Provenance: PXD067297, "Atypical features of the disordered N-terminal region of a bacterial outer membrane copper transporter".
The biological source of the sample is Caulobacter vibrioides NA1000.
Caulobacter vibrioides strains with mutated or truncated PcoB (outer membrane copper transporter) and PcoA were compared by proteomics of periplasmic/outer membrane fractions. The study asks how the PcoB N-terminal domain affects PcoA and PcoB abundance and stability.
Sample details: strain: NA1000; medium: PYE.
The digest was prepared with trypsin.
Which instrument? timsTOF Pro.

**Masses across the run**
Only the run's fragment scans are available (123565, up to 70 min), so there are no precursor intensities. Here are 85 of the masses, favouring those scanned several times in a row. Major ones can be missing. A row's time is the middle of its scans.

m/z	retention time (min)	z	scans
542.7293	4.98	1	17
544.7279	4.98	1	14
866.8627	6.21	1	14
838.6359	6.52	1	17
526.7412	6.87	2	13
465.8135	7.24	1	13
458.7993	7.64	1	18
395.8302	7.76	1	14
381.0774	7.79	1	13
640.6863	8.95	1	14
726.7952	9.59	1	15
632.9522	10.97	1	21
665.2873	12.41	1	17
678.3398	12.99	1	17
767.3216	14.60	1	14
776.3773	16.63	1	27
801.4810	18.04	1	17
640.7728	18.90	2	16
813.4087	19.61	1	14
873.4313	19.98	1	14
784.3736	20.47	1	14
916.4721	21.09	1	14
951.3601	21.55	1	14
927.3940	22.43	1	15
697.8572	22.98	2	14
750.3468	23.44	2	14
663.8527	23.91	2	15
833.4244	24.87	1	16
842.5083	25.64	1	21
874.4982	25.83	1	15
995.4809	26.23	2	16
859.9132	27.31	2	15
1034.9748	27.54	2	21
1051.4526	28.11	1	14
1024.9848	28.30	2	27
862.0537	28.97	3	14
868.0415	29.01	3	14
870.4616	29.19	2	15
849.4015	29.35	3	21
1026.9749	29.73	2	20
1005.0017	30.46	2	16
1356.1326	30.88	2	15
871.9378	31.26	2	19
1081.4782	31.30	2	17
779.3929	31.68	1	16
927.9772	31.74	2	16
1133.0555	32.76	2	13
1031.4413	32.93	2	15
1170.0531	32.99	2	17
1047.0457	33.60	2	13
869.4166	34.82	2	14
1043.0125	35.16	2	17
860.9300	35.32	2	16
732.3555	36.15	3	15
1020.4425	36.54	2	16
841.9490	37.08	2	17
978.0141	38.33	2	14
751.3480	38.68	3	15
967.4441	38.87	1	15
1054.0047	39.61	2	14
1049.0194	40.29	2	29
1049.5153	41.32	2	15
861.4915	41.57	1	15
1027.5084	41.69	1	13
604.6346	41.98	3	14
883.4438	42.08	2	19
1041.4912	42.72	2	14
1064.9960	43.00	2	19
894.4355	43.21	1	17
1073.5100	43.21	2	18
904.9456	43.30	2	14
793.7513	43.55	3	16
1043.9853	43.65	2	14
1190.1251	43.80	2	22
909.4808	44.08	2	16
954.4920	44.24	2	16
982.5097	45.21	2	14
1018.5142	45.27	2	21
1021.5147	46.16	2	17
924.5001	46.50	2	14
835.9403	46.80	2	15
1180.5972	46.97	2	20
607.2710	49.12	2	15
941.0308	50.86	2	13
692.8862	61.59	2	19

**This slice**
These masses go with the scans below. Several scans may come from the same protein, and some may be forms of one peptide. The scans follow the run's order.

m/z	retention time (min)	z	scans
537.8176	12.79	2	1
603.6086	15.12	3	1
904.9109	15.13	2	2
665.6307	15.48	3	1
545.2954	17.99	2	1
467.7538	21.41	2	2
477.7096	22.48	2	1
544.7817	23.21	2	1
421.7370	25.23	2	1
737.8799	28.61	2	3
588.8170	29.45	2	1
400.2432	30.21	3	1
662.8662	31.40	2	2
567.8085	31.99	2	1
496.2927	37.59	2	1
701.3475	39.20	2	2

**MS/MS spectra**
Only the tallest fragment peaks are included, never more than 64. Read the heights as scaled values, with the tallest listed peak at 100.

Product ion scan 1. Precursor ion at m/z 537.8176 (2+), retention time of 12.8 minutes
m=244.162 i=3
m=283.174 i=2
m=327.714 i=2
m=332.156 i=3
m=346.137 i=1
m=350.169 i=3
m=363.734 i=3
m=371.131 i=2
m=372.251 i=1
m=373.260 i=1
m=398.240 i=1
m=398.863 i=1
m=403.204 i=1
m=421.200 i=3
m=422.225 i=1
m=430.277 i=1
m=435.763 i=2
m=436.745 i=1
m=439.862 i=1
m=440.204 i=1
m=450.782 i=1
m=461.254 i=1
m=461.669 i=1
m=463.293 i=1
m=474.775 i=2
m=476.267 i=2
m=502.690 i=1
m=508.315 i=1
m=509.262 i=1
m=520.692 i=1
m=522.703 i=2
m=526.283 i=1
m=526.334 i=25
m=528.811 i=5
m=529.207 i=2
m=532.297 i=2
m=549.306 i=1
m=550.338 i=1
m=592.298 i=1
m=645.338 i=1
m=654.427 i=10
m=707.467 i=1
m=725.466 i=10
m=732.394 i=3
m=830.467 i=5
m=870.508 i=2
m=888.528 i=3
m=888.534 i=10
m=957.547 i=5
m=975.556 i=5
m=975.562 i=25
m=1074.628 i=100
Interpreted peaks: 244.16 -> y2, 526.33 -> y5, 654.43 -> y6, 327.71 -> y6++, 725.47 -> y7, 888.53 -> y8, 975.56 -> y9, 350.17 -> b3, 421.20 -> b4, 549.31 -> b5, 957.55 -> y9-H2O, 332.16 -> b3-H2O, 403.20 -> b4-H2O, 528.81 -> parent-H2O++, 1074.63 -> parent, 283.17 -> internal KPG
Call: VSYAKPGKPK - confident, 99%
Protein: Xaa-pro dipeptidyl-peptidase (CCNA_02237, A0A0H3CBJ5)

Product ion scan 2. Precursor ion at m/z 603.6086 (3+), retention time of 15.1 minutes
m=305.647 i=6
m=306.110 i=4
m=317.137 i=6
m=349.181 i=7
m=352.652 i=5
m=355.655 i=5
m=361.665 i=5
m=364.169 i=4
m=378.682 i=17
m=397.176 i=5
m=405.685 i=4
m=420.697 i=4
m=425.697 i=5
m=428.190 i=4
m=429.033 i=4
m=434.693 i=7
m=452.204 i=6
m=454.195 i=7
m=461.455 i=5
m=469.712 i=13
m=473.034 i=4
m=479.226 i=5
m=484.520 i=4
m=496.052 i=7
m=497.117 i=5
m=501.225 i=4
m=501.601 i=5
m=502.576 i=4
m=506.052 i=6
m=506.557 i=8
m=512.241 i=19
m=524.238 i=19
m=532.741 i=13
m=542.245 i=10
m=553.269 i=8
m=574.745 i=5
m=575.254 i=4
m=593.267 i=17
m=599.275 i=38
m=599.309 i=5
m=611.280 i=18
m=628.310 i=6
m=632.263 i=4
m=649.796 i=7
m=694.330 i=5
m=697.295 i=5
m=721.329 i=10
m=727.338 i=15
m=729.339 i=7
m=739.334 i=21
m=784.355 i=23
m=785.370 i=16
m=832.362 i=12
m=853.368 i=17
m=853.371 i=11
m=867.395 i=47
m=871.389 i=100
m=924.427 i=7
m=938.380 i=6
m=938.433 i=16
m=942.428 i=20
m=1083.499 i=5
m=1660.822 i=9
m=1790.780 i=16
Interpreted peaks: 349.18 -> y3, 512.24 -> y4, 599.28 -> y5, 727.34 -> y6, 364.17 -> y6++, 784.36 -> y7, 871.39 -> y8, 942.43 -> y9, 524.24 -> b5, 611.28 -> b6, 739.33 -> b7, 867.40 -> b8, 938.43 -> b9, 469.71 -> b9++, 355.66 -> y6-NH3++, 853.37 -> y8-H2O, 924.43 -> y9-H2O, 593.27 -> b6-H2O, 721.33 -> b7-H2O, 361.67 -> b7-NH3++, 532.74 -> b11-H2O++
Call: DAHLSSQQASGQSYSSR - confident, 99%
Protein: Keratin, type I cytoskeletal 16 (KRT16, P08779, Homo sapiens) (or a close relative), a common contaminant

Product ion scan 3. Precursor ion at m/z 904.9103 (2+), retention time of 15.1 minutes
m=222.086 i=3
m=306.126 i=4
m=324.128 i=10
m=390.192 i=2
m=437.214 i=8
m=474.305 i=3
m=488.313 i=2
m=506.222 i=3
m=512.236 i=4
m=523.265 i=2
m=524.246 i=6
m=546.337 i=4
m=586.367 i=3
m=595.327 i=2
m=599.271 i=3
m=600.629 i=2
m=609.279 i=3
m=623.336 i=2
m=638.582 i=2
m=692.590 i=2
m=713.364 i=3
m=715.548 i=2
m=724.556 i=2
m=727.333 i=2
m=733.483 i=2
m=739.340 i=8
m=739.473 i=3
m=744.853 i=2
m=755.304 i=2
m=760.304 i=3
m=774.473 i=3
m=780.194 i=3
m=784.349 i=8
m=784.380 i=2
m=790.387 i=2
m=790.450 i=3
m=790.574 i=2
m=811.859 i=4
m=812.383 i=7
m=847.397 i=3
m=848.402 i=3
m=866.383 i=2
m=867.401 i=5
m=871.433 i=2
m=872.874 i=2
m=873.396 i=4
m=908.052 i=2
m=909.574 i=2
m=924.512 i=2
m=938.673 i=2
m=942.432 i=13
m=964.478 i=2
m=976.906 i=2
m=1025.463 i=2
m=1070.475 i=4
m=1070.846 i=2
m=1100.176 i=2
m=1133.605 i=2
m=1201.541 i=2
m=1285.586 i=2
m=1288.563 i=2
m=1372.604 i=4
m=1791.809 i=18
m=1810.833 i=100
Same neutral mass as scan 2, in a different charge state and at about the same time. Recurring here: scan 2's b5, b7, b8, y5, y6, y7 and y9.
Interpreted peaks: 599.27 -> y5, 727.33 -> y6, 784.35 -> y7, 942.43 -> y9, 1070.48 -> y10, 1285.59 -> y12, 1372.60 -> y13, 847.40 -> y16++, 324.13 -> b3, 437.21 -> b4, 524.25 -> b5, 739.34 -> b7, 867.40 -> b8, 1025.46 -> b10
Call: DAHLSSQQASGQSYSSR - confident, 99%
Protein: Keratin, type I cytoskeletal 16 (KRT16, P08779, Homo sapiens) (or a close relative), a common contaminant

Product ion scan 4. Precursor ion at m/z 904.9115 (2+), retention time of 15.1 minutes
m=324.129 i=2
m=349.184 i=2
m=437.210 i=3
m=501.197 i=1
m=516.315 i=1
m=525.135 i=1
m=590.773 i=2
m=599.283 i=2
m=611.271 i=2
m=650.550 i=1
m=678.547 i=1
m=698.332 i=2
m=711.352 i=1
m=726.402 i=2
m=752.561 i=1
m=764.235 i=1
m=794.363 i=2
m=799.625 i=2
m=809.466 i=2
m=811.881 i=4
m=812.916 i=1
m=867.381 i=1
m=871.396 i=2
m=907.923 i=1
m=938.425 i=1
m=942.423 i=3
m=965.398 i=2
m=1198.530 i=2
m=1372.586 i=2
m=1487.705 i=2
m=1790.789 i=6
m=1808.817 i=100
The same precursor as scan 3 and at about the same time. Recurring here: scan 3's b3, b4, b8, y5, y9 and y13.
Interpreted peaks: 349.18 -> y3, 599.28 -> y5, 871.40 -> y8, 942.42 -> y9, 1198.53 -> y11, 1372.59 -> y13, 811.88 -> y15++, 324.13 -> b3, 437.21 -> b4, 611.27 -> b6, 867.38 -> b8, 938.43 -> b9, 590.77 -> y11-H2O++
Call: DAHLSSQQASGQSYSSR - confident, 99%
Protein: Keratin, type I cytoskeletal 16 (KRT16, P08779, Homo sapiens) (or a close relative), a common contaminant

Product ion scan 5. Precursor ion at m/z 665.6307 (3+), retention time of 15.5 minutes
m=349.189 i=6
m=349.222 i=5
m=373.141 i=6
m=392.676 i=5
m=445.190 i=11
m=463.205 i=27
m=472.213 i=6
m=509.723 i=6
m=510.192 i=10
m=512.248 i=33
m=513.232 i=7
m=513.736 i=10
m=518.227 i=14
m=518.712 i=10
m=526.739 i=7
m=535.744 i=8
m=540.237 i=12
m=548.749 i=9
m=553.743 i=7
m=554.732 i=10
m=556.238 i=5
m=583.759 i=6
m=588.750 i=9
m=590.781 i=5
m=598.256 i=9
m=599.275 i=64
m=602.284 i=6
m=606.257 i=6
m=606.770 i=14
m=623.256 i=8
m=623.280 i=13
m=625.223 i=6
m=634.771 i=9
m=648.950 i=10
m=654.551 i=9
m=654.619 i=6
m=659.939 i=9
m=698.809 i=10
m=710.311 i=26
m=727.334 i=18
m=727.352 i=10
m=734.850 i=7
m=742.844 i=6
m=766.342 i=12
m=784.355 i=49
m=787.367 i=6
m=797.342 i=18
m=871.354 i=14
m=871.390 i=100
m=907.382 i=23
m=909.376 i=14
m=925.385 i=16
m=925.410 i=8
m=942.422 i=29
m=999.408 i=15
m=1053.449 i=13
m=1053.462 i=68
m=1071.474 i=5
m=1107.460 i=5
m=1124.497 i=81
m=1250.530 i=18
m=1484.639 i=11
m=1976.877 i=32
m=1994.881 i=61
Compared with scan 4, this peptide measures about 186.06 Da heavier. Recurring here: scan 4's y3, y5, y8 and y9. Shifted by that mass: that scan's b3 to 510.19 (b5 here), b4 to 623.28 (b6 here), b6 to 797.34 (b8 here), b8 to 1053.46 (b10 here), b9 to 1124.50 (b11 here).
Interpreted peaks: 349.19 -> y3, 512.25 -> y4, 599.28 -> y5, 727.33 -> y6, 784.36 -> y7, 392.68 -> y7++, 871.39 -> y8, 942.42 -> y9, 535.74 -> y10++, 373.14 -> b4, 510.19 -> b5, 623.28 -> b6, 710.31 -> b7, 797.34 -> b8, 925.41 -> b9, 463.21 -> b9++, 1053.46 -> b10, 1124.50 -> b11, 606.26 -> b12++, 634.77 -> b13++, 698.81 -> b14++, 766.34 -> y7-H2O, 526.74 -> y10-H2O++, 590.78 -> y11-H2O++, 734.85 -> y14-NH3++, 907.38 -> b9-H2O, 518.23 -> b10-H2O++, 518.71 -> b10-NH3++, 1107.46 -> b11-NH3, 553.74 -> b11-H2O++, 1250.53 -> b13-H2O, 1994.88 -> parent
Call: GEDAHLSSQQASGQSYSSR - confident, 99%
Protein: Keratin, type I cytoskeletal 16 (KRT16, P08779, Homo sapiens) (or a close relative), a common contaminant

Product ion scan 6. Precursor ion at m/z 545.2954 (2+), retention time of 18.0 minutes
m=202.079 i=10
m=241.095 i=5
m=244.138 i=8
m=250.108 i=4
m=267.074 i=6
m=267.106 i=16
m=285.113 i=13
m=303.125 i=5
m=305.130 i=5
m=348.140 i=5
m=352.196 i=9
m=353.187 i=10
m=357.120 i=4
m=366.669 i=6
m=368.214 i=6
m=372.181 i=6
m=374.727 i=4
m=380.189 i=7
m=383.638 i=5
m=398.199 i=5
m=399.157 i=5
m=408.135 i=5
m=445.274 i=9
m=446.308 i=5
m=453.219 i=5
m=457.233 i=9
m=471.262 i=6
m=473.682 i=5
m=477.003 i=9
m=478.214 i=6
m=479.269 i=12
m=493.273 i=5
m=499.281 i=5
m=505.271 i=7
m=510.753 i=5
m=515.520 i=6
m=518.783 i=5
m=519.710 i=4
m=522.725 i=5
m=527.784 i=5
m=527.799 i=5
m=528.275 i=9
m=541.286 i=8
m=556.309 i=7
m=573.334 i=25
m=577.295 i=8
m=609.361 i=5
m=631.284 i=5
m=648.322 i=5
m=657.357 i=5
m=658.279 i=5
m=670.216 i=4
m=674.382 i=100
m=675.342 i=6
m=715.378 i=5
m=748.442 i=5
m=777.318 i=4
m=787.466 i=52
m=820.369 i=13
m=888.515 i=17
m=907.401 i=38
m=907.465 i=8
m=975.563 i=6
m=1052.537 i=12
Interpreted peaks: 445.27 -> y4, 573.33 -> y5, 674.38 -> y6, 787.47 -> y7, 888.52 -> y8, 975.56 -> y9, 202.08 -> b3, 303.13 -> b4, 556.31 -> y5-NH3, 657.36 -> y6-NH3, 479.27 -> y9-H2O++, 398.20 -> b5-H2O
Call: GGSTITQQVAK - confident, 99%
Protein: Penicillin-binding protein 1A (pbpY, A0A0H3C958)

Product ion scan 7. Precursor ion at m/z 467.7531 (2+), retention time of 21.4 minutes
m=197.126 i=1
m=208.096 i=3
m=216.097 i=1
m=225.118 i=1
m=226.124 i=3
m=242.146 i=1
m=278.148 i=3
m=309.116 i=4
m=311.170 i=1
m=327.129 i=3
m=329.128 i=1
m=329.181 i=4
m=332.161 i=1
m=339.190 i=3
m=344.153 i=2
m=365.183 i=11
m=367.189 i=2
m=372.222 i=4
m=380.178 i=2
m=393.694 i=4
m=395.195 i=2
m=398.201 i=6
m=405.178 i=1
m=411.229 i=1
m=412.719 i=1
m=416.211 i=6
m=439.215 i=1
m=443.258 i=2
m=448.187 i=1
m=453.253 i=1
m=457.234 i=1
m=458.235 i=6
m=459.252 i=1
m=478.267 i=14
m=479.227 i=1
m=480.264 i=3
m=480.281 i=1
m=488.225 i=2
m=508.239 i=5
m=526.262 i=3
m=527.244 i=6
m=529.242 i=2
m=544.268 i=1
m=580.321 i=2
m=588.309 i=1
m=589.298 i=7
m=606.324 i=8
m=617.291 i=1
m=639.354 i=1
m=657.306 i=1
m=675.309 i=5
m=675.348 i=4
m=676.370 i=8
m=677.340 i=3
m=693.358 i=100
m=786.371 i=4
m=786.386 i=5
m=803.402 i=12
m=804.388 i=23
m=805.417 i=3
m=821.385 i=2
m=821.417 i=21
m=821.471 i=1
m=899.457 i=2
Interpreted peaks: 278.15 -> y2, 365.18 -> y3, 478.27 -> y4, 606.32 -> y5, 693.36 -> y6, 821.42 -> y7, 242.15 -> b2, 329.18 -> b3, 457.23 -> b4, 588.31 -> y5-H2O, 589.30 -> y5-NH3, 675.35 -> y6-H2O, 803.40 -> y7-H2O, 804.39 -> y7-NH3, 225.12 -> b2-NH3, 311.17 -> b3-H2O, 639.35 -> b6-H2O, 216.10 -> internal QS, 332.16 -> internal LSM, 344.15 -> internal QSQ, 416.21 -> internal SQLS
Call: LQSQLSMK - confident, 99%
Protein: Keratin, type I cytoskeletal 16 (KRT16, P08779, Homo sapiens) (or a close relative), a common contaminant

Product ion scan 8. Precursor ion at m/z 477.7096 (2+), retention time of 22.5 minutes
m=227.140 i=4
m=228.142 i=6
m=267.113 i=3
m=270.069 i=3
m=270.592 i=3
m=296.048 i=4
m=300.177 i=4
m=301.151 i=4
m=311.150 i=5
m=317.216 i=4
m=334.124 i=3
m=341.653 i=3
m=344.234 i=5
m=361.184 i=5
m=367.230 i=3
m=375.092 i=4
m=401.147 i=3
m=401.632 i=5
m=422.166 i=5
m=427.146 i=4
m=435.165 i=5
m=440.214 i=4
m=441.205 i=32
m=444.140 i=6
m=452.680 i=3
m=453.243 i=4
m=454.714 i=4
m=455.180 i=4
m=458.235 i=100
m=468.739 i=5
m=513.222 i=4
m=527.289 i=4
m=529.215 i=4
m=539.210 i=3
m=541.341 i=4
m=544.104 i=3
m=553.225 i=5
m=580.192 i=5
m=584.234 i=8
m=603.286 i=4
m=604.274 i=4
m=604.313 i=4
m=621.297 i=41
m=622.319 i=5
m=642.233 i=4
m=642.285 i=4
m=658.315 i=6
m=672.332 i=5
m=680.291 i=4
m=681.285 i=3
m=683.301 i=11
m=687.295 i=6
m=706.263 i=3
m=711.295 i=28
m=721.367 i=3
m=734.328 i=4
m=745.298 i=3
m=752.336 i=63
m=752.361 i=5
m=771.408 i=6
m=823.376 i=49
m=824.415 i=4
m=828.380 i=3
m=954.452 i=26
Interpreted peaks: 361.18 -> y3, 458.24 -> y4, 621.30 -> y5, 311.15 -> y5++, 752.34 -> y6, 823.38 -> y7, 334.12 -> b3, 441.21 -> y4-NH3, 603.29 -> y5-H2O, 604.27 -> y5-NH3, 734.33 -> y6-H2O
Call: MAMYPGER - confident, 99%
Protein: Xaa-pro dipeptidyl-peptidase (CCNA_02237, A0A0H3CBJ5)

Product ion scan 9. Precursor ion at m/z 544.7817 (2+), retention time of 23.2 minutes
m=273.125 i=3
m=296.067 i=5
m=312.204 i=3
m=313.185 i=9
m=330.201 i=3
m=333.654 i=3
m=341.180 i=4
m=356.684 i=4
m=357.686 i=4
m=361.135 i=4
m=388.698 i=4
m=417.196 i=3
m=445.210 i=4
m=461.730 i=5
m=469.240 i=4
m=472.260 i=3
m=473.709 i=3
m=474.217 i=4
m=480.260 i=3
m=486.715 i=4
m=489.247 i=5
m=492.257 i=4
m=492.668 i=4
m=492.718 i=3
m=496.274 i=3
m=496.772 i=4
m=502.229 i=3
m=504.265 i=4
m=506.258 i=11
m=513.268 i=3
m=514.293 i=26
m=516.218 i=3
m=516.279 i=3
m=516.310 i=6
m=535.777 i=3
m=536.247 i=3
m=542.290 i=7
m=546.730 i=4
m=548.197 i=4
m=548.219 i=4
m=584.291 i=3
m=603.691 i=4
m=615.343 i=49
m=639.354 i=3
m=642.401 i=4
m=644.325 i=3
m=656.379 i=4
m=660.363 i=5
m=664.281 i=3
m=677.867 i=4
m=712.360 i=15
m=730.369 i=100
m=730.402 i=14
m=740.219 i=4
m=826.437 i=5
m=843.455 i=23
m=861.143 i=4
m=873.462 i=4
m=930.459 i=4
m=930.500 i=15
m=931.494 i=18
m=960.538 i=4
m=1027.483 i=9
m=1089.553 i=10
Interpreted peaks: 514.29 -> y4, 615.34 -> y5, 730.37 -> y6, 843.46 -> y7, 474.22 -> b5, 712.36 -> y6-H2O, 356.68 -> y6-H2O++, 492.26 -> y9-H2O++, 341.18 -> b4-H2O, 535.78 -> parent-H2O++, 417.20 -> internal SIDT
Call: SASIDTPIER - confident, 99%
Protein: Xaa-pro dipeptidyl-peptidase (CCNA_02237, A0A0H3CBJ5)

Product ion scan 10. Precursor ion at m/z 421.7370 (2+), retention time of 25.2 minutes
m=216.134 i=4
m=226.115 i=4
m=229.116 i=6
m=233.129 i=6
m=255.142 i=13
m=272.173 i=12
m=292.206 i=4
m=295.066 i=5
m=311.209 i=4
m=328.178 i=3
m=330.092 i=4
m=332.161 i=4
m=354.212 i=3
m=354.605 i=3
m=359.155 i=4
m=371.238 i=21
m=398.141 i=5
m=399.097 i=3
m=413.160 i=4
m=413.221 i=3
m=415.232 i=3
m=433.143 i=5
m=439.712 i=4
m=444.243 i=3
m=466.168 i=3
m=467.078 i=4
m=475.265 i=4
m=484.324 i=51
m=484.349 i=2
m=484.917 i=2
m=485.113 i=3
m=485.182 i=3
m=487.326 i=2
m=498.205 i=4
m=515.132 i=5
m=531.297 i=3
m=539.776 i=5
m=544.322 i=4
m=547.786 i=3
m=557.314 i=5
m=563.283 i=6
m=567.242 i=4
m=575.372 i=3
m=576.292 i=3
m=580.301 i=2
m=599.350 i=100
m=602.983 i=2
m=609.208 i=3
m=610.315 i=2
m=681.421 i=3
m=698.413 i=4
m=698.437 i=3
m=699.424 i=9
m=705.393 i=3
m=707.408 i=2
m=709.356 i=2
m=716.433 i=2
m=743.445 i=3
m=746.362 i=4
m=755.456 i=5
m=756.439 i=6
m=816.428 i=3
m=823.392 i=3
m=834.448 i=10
Interpreted peaks: 272.17 -> y2, 371.24 -> y3, 484.32 -> y4, 599.35 -> y5, 698.41 -> y6, 359.16 -> b4, 255.14 -> y2-NH3, 354.21 -> y3-NH3, 226.12 -> b3-H2O, 216.13 -> a3, 413.22 -> parent-NH3++, 229.12 -> internal DI
Call: SGVDIVPR - confident, 99%
Protein: Xaa-pro dipeptidyl-peptidase (CCNA_02237, A0A0H3CBJ5)

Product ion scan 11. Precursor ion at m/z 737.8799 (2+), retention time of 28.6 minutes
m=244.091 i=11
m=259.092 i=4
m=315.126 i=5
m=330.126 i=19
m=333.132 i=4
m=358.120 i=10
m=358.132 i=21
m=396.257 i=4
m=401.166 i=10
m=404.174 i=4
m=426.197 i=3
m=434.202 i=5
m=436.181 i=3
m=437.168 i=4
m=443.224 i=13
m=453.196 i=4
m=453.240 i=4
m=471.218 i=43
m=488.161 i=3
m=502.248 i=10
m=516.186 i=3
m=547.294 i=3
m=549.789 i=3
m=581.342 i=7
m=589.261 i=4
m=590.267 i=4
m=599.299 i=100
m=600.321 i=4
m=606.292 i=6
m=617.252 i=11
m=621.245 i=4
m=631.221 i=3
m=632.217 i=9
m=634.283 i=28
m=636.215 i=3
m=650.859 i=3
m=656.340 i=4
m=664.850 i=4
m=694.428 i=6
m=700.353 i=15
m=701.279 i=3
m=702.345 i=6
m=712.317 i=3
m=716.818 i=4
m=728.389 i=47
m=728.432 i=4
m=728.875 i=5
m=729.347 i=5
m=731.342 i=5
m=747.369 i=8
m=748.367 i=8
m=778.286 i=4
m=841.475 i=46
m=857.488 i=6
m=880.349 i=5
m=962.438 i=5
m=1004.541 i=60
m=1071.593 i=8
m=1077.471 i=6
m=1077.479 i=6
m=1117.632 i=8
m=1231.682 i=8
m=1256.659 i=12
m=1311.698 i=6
Interpreted peaks: 404.17 -> y5, 728.39 -> y8, 841.48 -> y9, 1004.54 -> y10, 1117.63 -> y11, 1231.68 -> y12, 244.09 -> b2, 358.13 -> b3, 471.22 -> b4, 634.28 -> b5, 747.37 -> b6, 1071.59 -> b9, 600.32 -> b11++, 1256.66 -> b12, 315.13 -> y4-H2O, 617.25 -> b5-NH3, 729.35 -> b6-H2O, 443.22 -> a4, 728.88 -> parent-H2O++, 396.26 -> internal KPVA
Call: DQNLYIKPVAGGAE - confident, 99%
Protein: Xaa-pro dipeptidyl-peptidase (CCNA_02237, A0A0H3CBJ5)

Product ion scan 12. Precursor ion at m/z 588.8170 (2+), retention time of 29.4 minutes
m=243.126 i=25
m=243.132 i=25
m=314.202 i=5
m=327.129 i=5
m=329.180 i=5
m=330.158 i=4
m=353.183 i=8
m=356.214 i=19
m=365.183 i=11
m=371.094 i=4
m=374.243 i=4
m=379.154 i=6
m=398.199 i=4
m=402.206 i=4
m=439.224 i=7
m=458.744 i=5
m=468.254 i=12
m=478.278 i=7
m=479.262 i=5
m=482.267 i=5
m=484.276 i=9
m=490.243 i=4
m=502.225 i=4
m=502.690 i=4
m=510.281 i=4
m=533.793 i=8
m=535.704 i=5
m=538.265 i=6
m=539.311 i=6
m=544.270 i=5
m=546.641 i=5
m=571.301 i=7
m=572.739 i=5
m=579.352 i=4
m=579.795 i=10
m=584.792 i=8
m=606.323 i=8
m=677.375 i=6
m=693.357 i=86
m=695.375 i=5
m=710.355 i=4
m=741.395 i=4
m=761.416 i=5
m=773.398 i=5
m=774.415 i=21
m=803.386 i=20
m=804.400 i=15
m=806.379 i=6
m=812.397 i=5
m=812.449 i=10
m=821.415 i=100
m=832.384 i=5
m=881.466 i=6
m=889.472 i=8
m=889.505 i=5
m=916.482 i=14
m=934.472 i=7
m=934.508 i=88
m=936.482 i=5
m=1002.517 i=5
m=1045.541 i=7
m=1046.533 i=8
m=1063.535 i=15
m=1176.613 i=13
Relative to scan 7, this peptide measures about 242.13 Da heavier. Shared peaks include that scan's y3, y4, y5, y6 and y7. Moved by the same mass: that scan's b2 to 484.28 (b4 here), b3 to 571.30 (b5 here).
Interpreted peaks: 365.18 -> y3, 478.28 -> y4, 606.32 -> y5, 693.36 -> y6, 821.42 -> y7, 934.51 -> y8, 1063.54 -> y9, 243.13 -> b2, 356.21 -> b3, 484.28 -> b4, 571.30 -> b5, 812.45 -> b7, 804.40 -> y7-NH3, 402.21 -> y7-H2O++, 916.48 -> y8-H2O, 458.74 -> y8-H2O++, 1045.54 -> y9-H2O, 1046.53 -> y9-NH3, 881.47 -> b8-H2O, 329.18 -> internal LQS
Call: IELQSQLSMK - confident, 99%
Protein: Keratin, type I cytoskeletal 16 (KRT16, P08779, Homo sapiens) (or a close relative), a common contaminant

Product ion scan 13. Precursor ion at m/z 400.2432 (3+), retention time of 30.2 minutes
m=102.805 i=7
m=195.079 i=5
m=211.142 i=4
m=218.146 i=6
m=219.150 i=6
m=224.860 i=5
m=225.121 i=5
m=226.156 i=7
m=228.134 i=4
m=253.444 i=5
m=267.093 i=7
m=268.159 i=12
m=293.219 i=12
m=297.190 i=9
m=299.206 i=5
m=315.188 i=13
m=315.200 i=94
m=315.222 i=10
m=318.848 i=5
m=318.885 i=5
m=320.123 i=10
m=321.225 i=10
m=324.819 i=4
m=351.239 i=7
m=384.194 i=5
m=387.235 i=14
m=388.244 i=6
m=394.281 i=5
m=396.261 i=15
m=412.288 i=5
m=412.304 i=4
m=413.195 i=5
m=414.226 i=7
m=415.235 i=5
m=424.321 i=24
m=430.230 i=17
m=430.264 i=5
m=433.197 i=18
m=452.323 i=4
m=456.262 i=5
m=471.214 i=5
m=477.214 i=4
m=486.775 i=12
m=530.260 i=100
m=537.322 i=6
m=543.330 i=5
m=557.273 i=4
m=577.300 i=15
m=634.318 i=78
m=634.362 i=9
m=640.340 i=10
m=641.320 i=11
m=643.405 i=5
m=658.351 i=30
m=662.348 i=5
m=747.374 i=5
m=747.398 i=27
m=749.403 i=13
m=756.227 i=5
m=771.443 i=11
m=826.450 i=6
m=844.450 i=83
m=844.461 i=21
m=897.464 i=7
Interpreted peaks: 218.15 -> y2, 315.20 -> y3, 430.23 -> y4, 577.30 -> y5, 634.32 -> y6, 747.40 -> y7, 844.46 -> y8, 486.78 -> y9++, 543.33 -> y10++, 452.32 -> b4, 297.19 -> y3-H2O, 413.20 -> y4-NH3, 826.45 -> y8-H2O, 414.23 -> y8-NH3++, 320.12 -> internal GFD, 396.26 -> internal KPIG, 415.24 -> internal PIGF, 530.26 -> internal PIGFD
Call: ILKPIGFDPAK - confident, 99%
Protein: Xaa-pro dipeptidyl-peptidase (CCNA_02237, A0A0H3CBJ5)

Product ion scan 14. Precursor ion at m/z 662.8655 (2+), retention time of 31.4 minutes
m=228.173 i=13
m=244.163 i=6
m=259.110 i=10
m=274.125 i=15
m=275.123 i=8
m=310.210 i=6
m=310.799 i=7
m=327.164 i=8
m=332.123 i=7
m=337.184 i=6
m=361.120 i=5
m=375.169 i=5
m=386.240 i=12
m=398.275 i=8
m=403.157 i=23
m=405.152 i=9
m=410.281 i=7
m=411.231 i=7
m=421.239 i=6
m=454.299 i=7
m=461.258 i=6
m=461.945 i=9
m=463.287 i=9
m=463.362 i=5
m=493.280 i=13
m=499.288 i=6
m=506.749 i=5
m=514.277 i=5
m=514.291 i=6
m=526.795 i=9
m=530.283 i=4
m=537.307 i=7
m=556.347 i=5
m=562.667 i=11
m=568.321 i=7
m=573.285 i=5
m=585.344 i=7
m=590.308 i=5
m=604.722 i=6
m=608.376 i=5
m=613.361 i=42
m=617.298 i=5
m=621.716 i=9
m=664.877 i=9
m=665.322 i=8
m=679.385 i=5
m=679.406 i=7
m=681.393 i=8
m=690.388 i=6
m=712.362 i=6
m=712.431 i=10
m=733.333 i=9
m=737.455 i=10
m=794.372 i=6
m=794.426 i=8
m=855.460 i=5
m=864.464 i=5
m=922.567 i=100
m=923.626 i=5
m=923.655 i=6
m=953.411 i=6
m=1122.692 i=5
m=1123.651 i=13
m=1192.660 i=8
Interpreted peaks: 244.16 -> y2, 386.24 -> y4, 514.29 -> y5, 613.36 -> y6, 712.43 -> y7, 922.57 -> y9, 274.13 -> b3, 403.16 -> b4, 712.36 -> b7, 375.17 -> a4, 310.21 -> internal PLV, 332.12 -> internal MAE
Call: AMAEPLVVQAAPK - confident, 99%
Protein: Penicillin-binding protein 1A (pbpY, A0A0H3C958)

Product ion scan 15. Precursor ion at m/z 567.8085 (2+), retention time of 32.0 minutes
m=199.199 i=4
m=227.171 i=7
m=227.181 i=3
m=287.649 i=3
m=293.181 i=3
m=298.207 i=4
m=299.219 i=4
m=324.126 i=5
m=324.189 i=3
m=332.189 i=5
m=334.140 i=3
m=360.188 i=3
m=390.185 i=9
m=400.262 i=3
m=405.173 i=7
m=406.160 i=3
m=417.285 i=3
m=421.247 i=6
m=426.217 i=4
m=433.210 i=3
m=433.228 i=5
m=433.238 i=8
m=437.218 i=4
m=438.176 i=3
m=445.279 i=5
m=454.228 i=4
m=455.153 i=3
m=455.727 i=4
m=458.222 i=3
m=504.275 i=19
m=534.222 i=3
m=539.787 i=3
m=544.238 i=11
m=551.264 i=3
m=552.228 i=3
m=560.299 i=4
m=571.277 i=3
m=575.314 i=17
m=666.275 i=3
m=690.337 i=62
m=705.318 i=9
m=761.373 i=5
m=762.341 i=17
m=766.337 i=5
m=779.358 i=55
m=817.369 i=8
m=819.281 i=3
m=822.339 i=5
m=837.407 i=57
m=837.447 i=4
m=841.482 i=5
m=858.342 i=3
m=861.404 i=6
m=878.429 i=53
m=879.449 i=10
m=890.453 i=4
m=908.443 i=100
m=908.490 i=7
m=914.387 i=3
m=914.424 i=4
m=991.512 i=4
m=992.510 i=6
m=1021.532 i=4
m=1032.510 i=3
Interpreted peaks: 332.19 -> y4, 433.24 -> y5, 504.28 -> y6, 575.31 -> y7, 690.34 -> y8, 837.41 -> y9, 908.44 -> y10, 1021.53 -> y11, 227.17 -> b2, 298.21 -> b3, 445.28 -> b4, 560.30 -> b5, 417.29 -> a4, 334.14 -> internal AFD, 405.17 -> internal AFDA
Call: LLAFDAATGAGK - confident, 99%
Protein: Xaa-pro dipeptidyl-peptidase (CCNA_02237, A0A0H3CBJ5)

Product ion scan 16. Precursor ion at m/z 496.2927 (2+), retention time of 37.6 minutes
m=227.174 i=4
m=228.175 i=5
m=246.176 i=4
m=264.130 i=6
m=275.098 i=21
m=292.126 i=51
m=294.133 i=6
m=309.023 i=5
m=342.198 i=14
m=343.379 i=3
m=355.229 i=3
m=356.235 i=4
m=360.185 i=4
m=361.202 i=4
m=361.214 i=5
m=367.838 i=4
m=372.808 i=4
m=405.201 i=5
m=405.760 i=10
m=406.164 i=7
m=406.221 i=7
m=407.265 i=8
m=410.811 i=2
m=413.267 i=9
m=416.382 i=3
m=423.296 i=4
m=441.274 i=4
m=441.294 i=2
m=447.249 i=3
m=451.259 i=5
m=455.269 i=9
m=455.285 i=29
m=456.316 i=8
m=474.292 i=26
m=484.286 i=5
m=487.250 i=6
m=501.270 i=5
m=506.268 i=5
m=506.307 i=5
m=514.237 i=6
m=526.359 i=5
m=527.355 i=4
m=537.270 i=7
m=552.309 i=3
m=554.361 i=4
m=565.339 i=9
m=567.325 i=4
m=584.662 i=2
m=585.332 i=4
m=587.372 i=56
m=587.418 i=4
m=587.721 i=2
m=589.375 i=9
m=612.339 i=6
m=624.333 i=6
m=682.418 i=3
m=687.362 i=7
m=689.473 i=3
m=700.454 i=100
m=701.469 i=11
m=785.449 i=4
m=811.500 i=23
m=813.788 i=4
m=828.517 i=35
Interpreted peaks: 246.18 -> y2, 361.21 -> y3, 474.29 -> y4, 587.37 -> y5, 700.45 -> y6, 828.52 -> y7, 292.13 -> b2, 811.50 -> y7-NH3, 405.76 -> y7-H2O++, 275.10 -> b2-NH3, 501.27 -> b4-NH3, 264.13 -> a2, 227.17 -> internal IL, 342.20 -> internal LLD, 355.23 -> internal QIL, 455.29 -> internal ILLD
Call: YQILLDVK - confident, 99%
Protein: Keratin, type I cytoskeletal 16 (KRT16, P08779, Homo sapiens) (or a close relative), a common contaminant

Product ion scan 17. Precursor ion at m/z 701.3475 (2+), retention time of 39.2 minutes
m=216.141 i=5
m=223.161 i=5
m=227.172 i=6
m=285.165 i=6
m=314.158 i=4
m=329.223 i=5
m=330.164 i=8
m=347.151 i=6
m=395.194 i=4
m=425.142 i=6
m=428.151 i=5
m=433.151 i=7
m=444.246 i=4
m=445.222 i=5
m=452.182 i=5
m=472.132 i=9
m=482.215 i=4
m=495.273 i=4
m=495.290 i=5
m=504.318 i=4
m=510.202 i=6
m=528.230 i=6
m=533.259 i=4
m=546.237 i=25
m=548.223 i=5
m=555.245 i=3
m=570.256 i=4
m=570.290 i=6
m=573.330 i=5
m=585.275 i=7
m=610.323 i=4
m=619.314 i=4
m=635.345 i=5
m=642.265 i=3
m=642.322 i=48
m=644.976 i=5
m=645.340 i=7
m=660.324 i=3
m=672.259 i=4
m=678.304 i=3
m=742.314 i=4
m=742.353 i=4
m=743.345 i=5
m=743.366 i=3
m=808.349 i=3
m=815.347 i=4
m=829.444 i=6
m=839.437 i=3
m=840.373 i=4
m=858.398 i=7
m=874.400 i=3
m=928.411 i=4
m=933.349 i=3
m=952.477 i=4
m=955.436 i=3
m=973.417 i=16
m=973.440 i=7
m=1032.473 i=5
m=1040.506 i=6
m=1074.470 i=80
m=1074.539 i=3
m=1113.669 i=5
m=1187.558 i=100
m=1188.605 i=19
Interpreted peaks: 642.32 -> y5, 858.40 -> y7, 973.42 -> y8, 1074.47 -> y9, 1187.56 -> y10, 645.34 -> b6, 840.37 -> y7-H2O, 585.28 -> y10-H2O++, 742.35 -> b7-H2O, 330.16 -> internal LTD, 495.27 -> internal PHFI
Call: TILTDTDPHFIE - confident, 99%
Protein: Xaa-pro dipeptidyl-peptidase (CCNA_02237, A0A0H3CBJ5)

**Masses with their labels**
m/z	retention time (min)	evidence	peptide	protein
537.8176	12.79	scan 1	VSYAKPGKPK	Xaa-pro dipeptidyl-peptidase (A0A0H3CBJ5)
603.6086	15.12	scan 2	DAHLSSQQASGQSYSSR	KRT16 of Homo sapiens (or a close relative), a contaminant
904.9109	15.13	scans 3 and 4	DAHLSSQQASGQSYSSR	KRT16 of Homo sapiens (or a close relative), a contaminant
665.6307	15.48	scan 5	GEDAHLSSQQASGQSYSSR	KRT16 of Homo sapiens (or a close relative), a contaminant
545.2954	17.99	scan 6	GGSTITQQVAK	pbpY
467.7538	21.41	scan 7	LQSQLSMK	KRT16 of Homo sapiens (or a close relative), a contaminant
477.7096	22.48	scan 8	MAMYPGER	Xaa-pro dipeptidyl-peptidase (A0A0H3CBJ5)
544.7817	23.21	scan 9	SASIDTPIER	Xaa-pro dipeptidyl-peptidase (A0A0H3CBJ5)
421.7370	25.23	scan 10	SGVDIVPR	Xaa-pro dipeptidyl-peptidase (A0A0H3CBJ5)
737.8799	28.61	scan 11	DQNLYIKPVAGGAE	Xaa-pro dipeptidyl-peptidase (A0A0H3CBJ5)
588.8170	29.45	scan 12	IELQSQLSMK	KRT16 of Homo sapiens (or a close relative), a contaminant
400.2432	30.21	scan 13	ILKPIGFDPAK	Xaa-pro dipeptidyl-peptidase (A0A0H3CBJ5)
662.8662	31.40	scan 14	AMAEPLVVQAAPK	pbpY
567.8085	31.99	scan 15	LLAFDAATGAGK	Xaa-pro dipeptidyl-peptidase (A0A0H3CBJ5)
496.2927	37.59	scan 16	YQILLDVK	KRT16 of Homo sapiens (or a close relative), a contaminant
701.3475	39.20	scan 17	TILTDTDPHFIE	Xaa-pro dipeptidyl-peptidase (A0A0H3CBJ5)

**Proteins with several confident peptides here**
- Scans 1, 8, 9, 10, 11, 13, 15 and 17: 8 peptides of Xaa-pro dipeptidyl-peptidase (CCNA_02237, A0A0H3CBJ5). These scans cover residues 168-181, 228-235, 311-334, 395-404, 409-418, 502-512 and 703-710 of its 738 residues.
- Scans 2, 3, 4, 5, 7, 12 and 16: 5 peptides of Keratin, type I cytoskeletal 16 (KRT16, P08779, Homo sapiens), a common contaminant. These scans cover residues 345-354, 400-407 and 423-441 of its 473 residues.
- Scans 6 and 14: 2 peptides of Penicillin-binding protein 1A (pbpY, A0A0H3C958). These scans cover residues 126-136 and 252-264 of its 789 residues.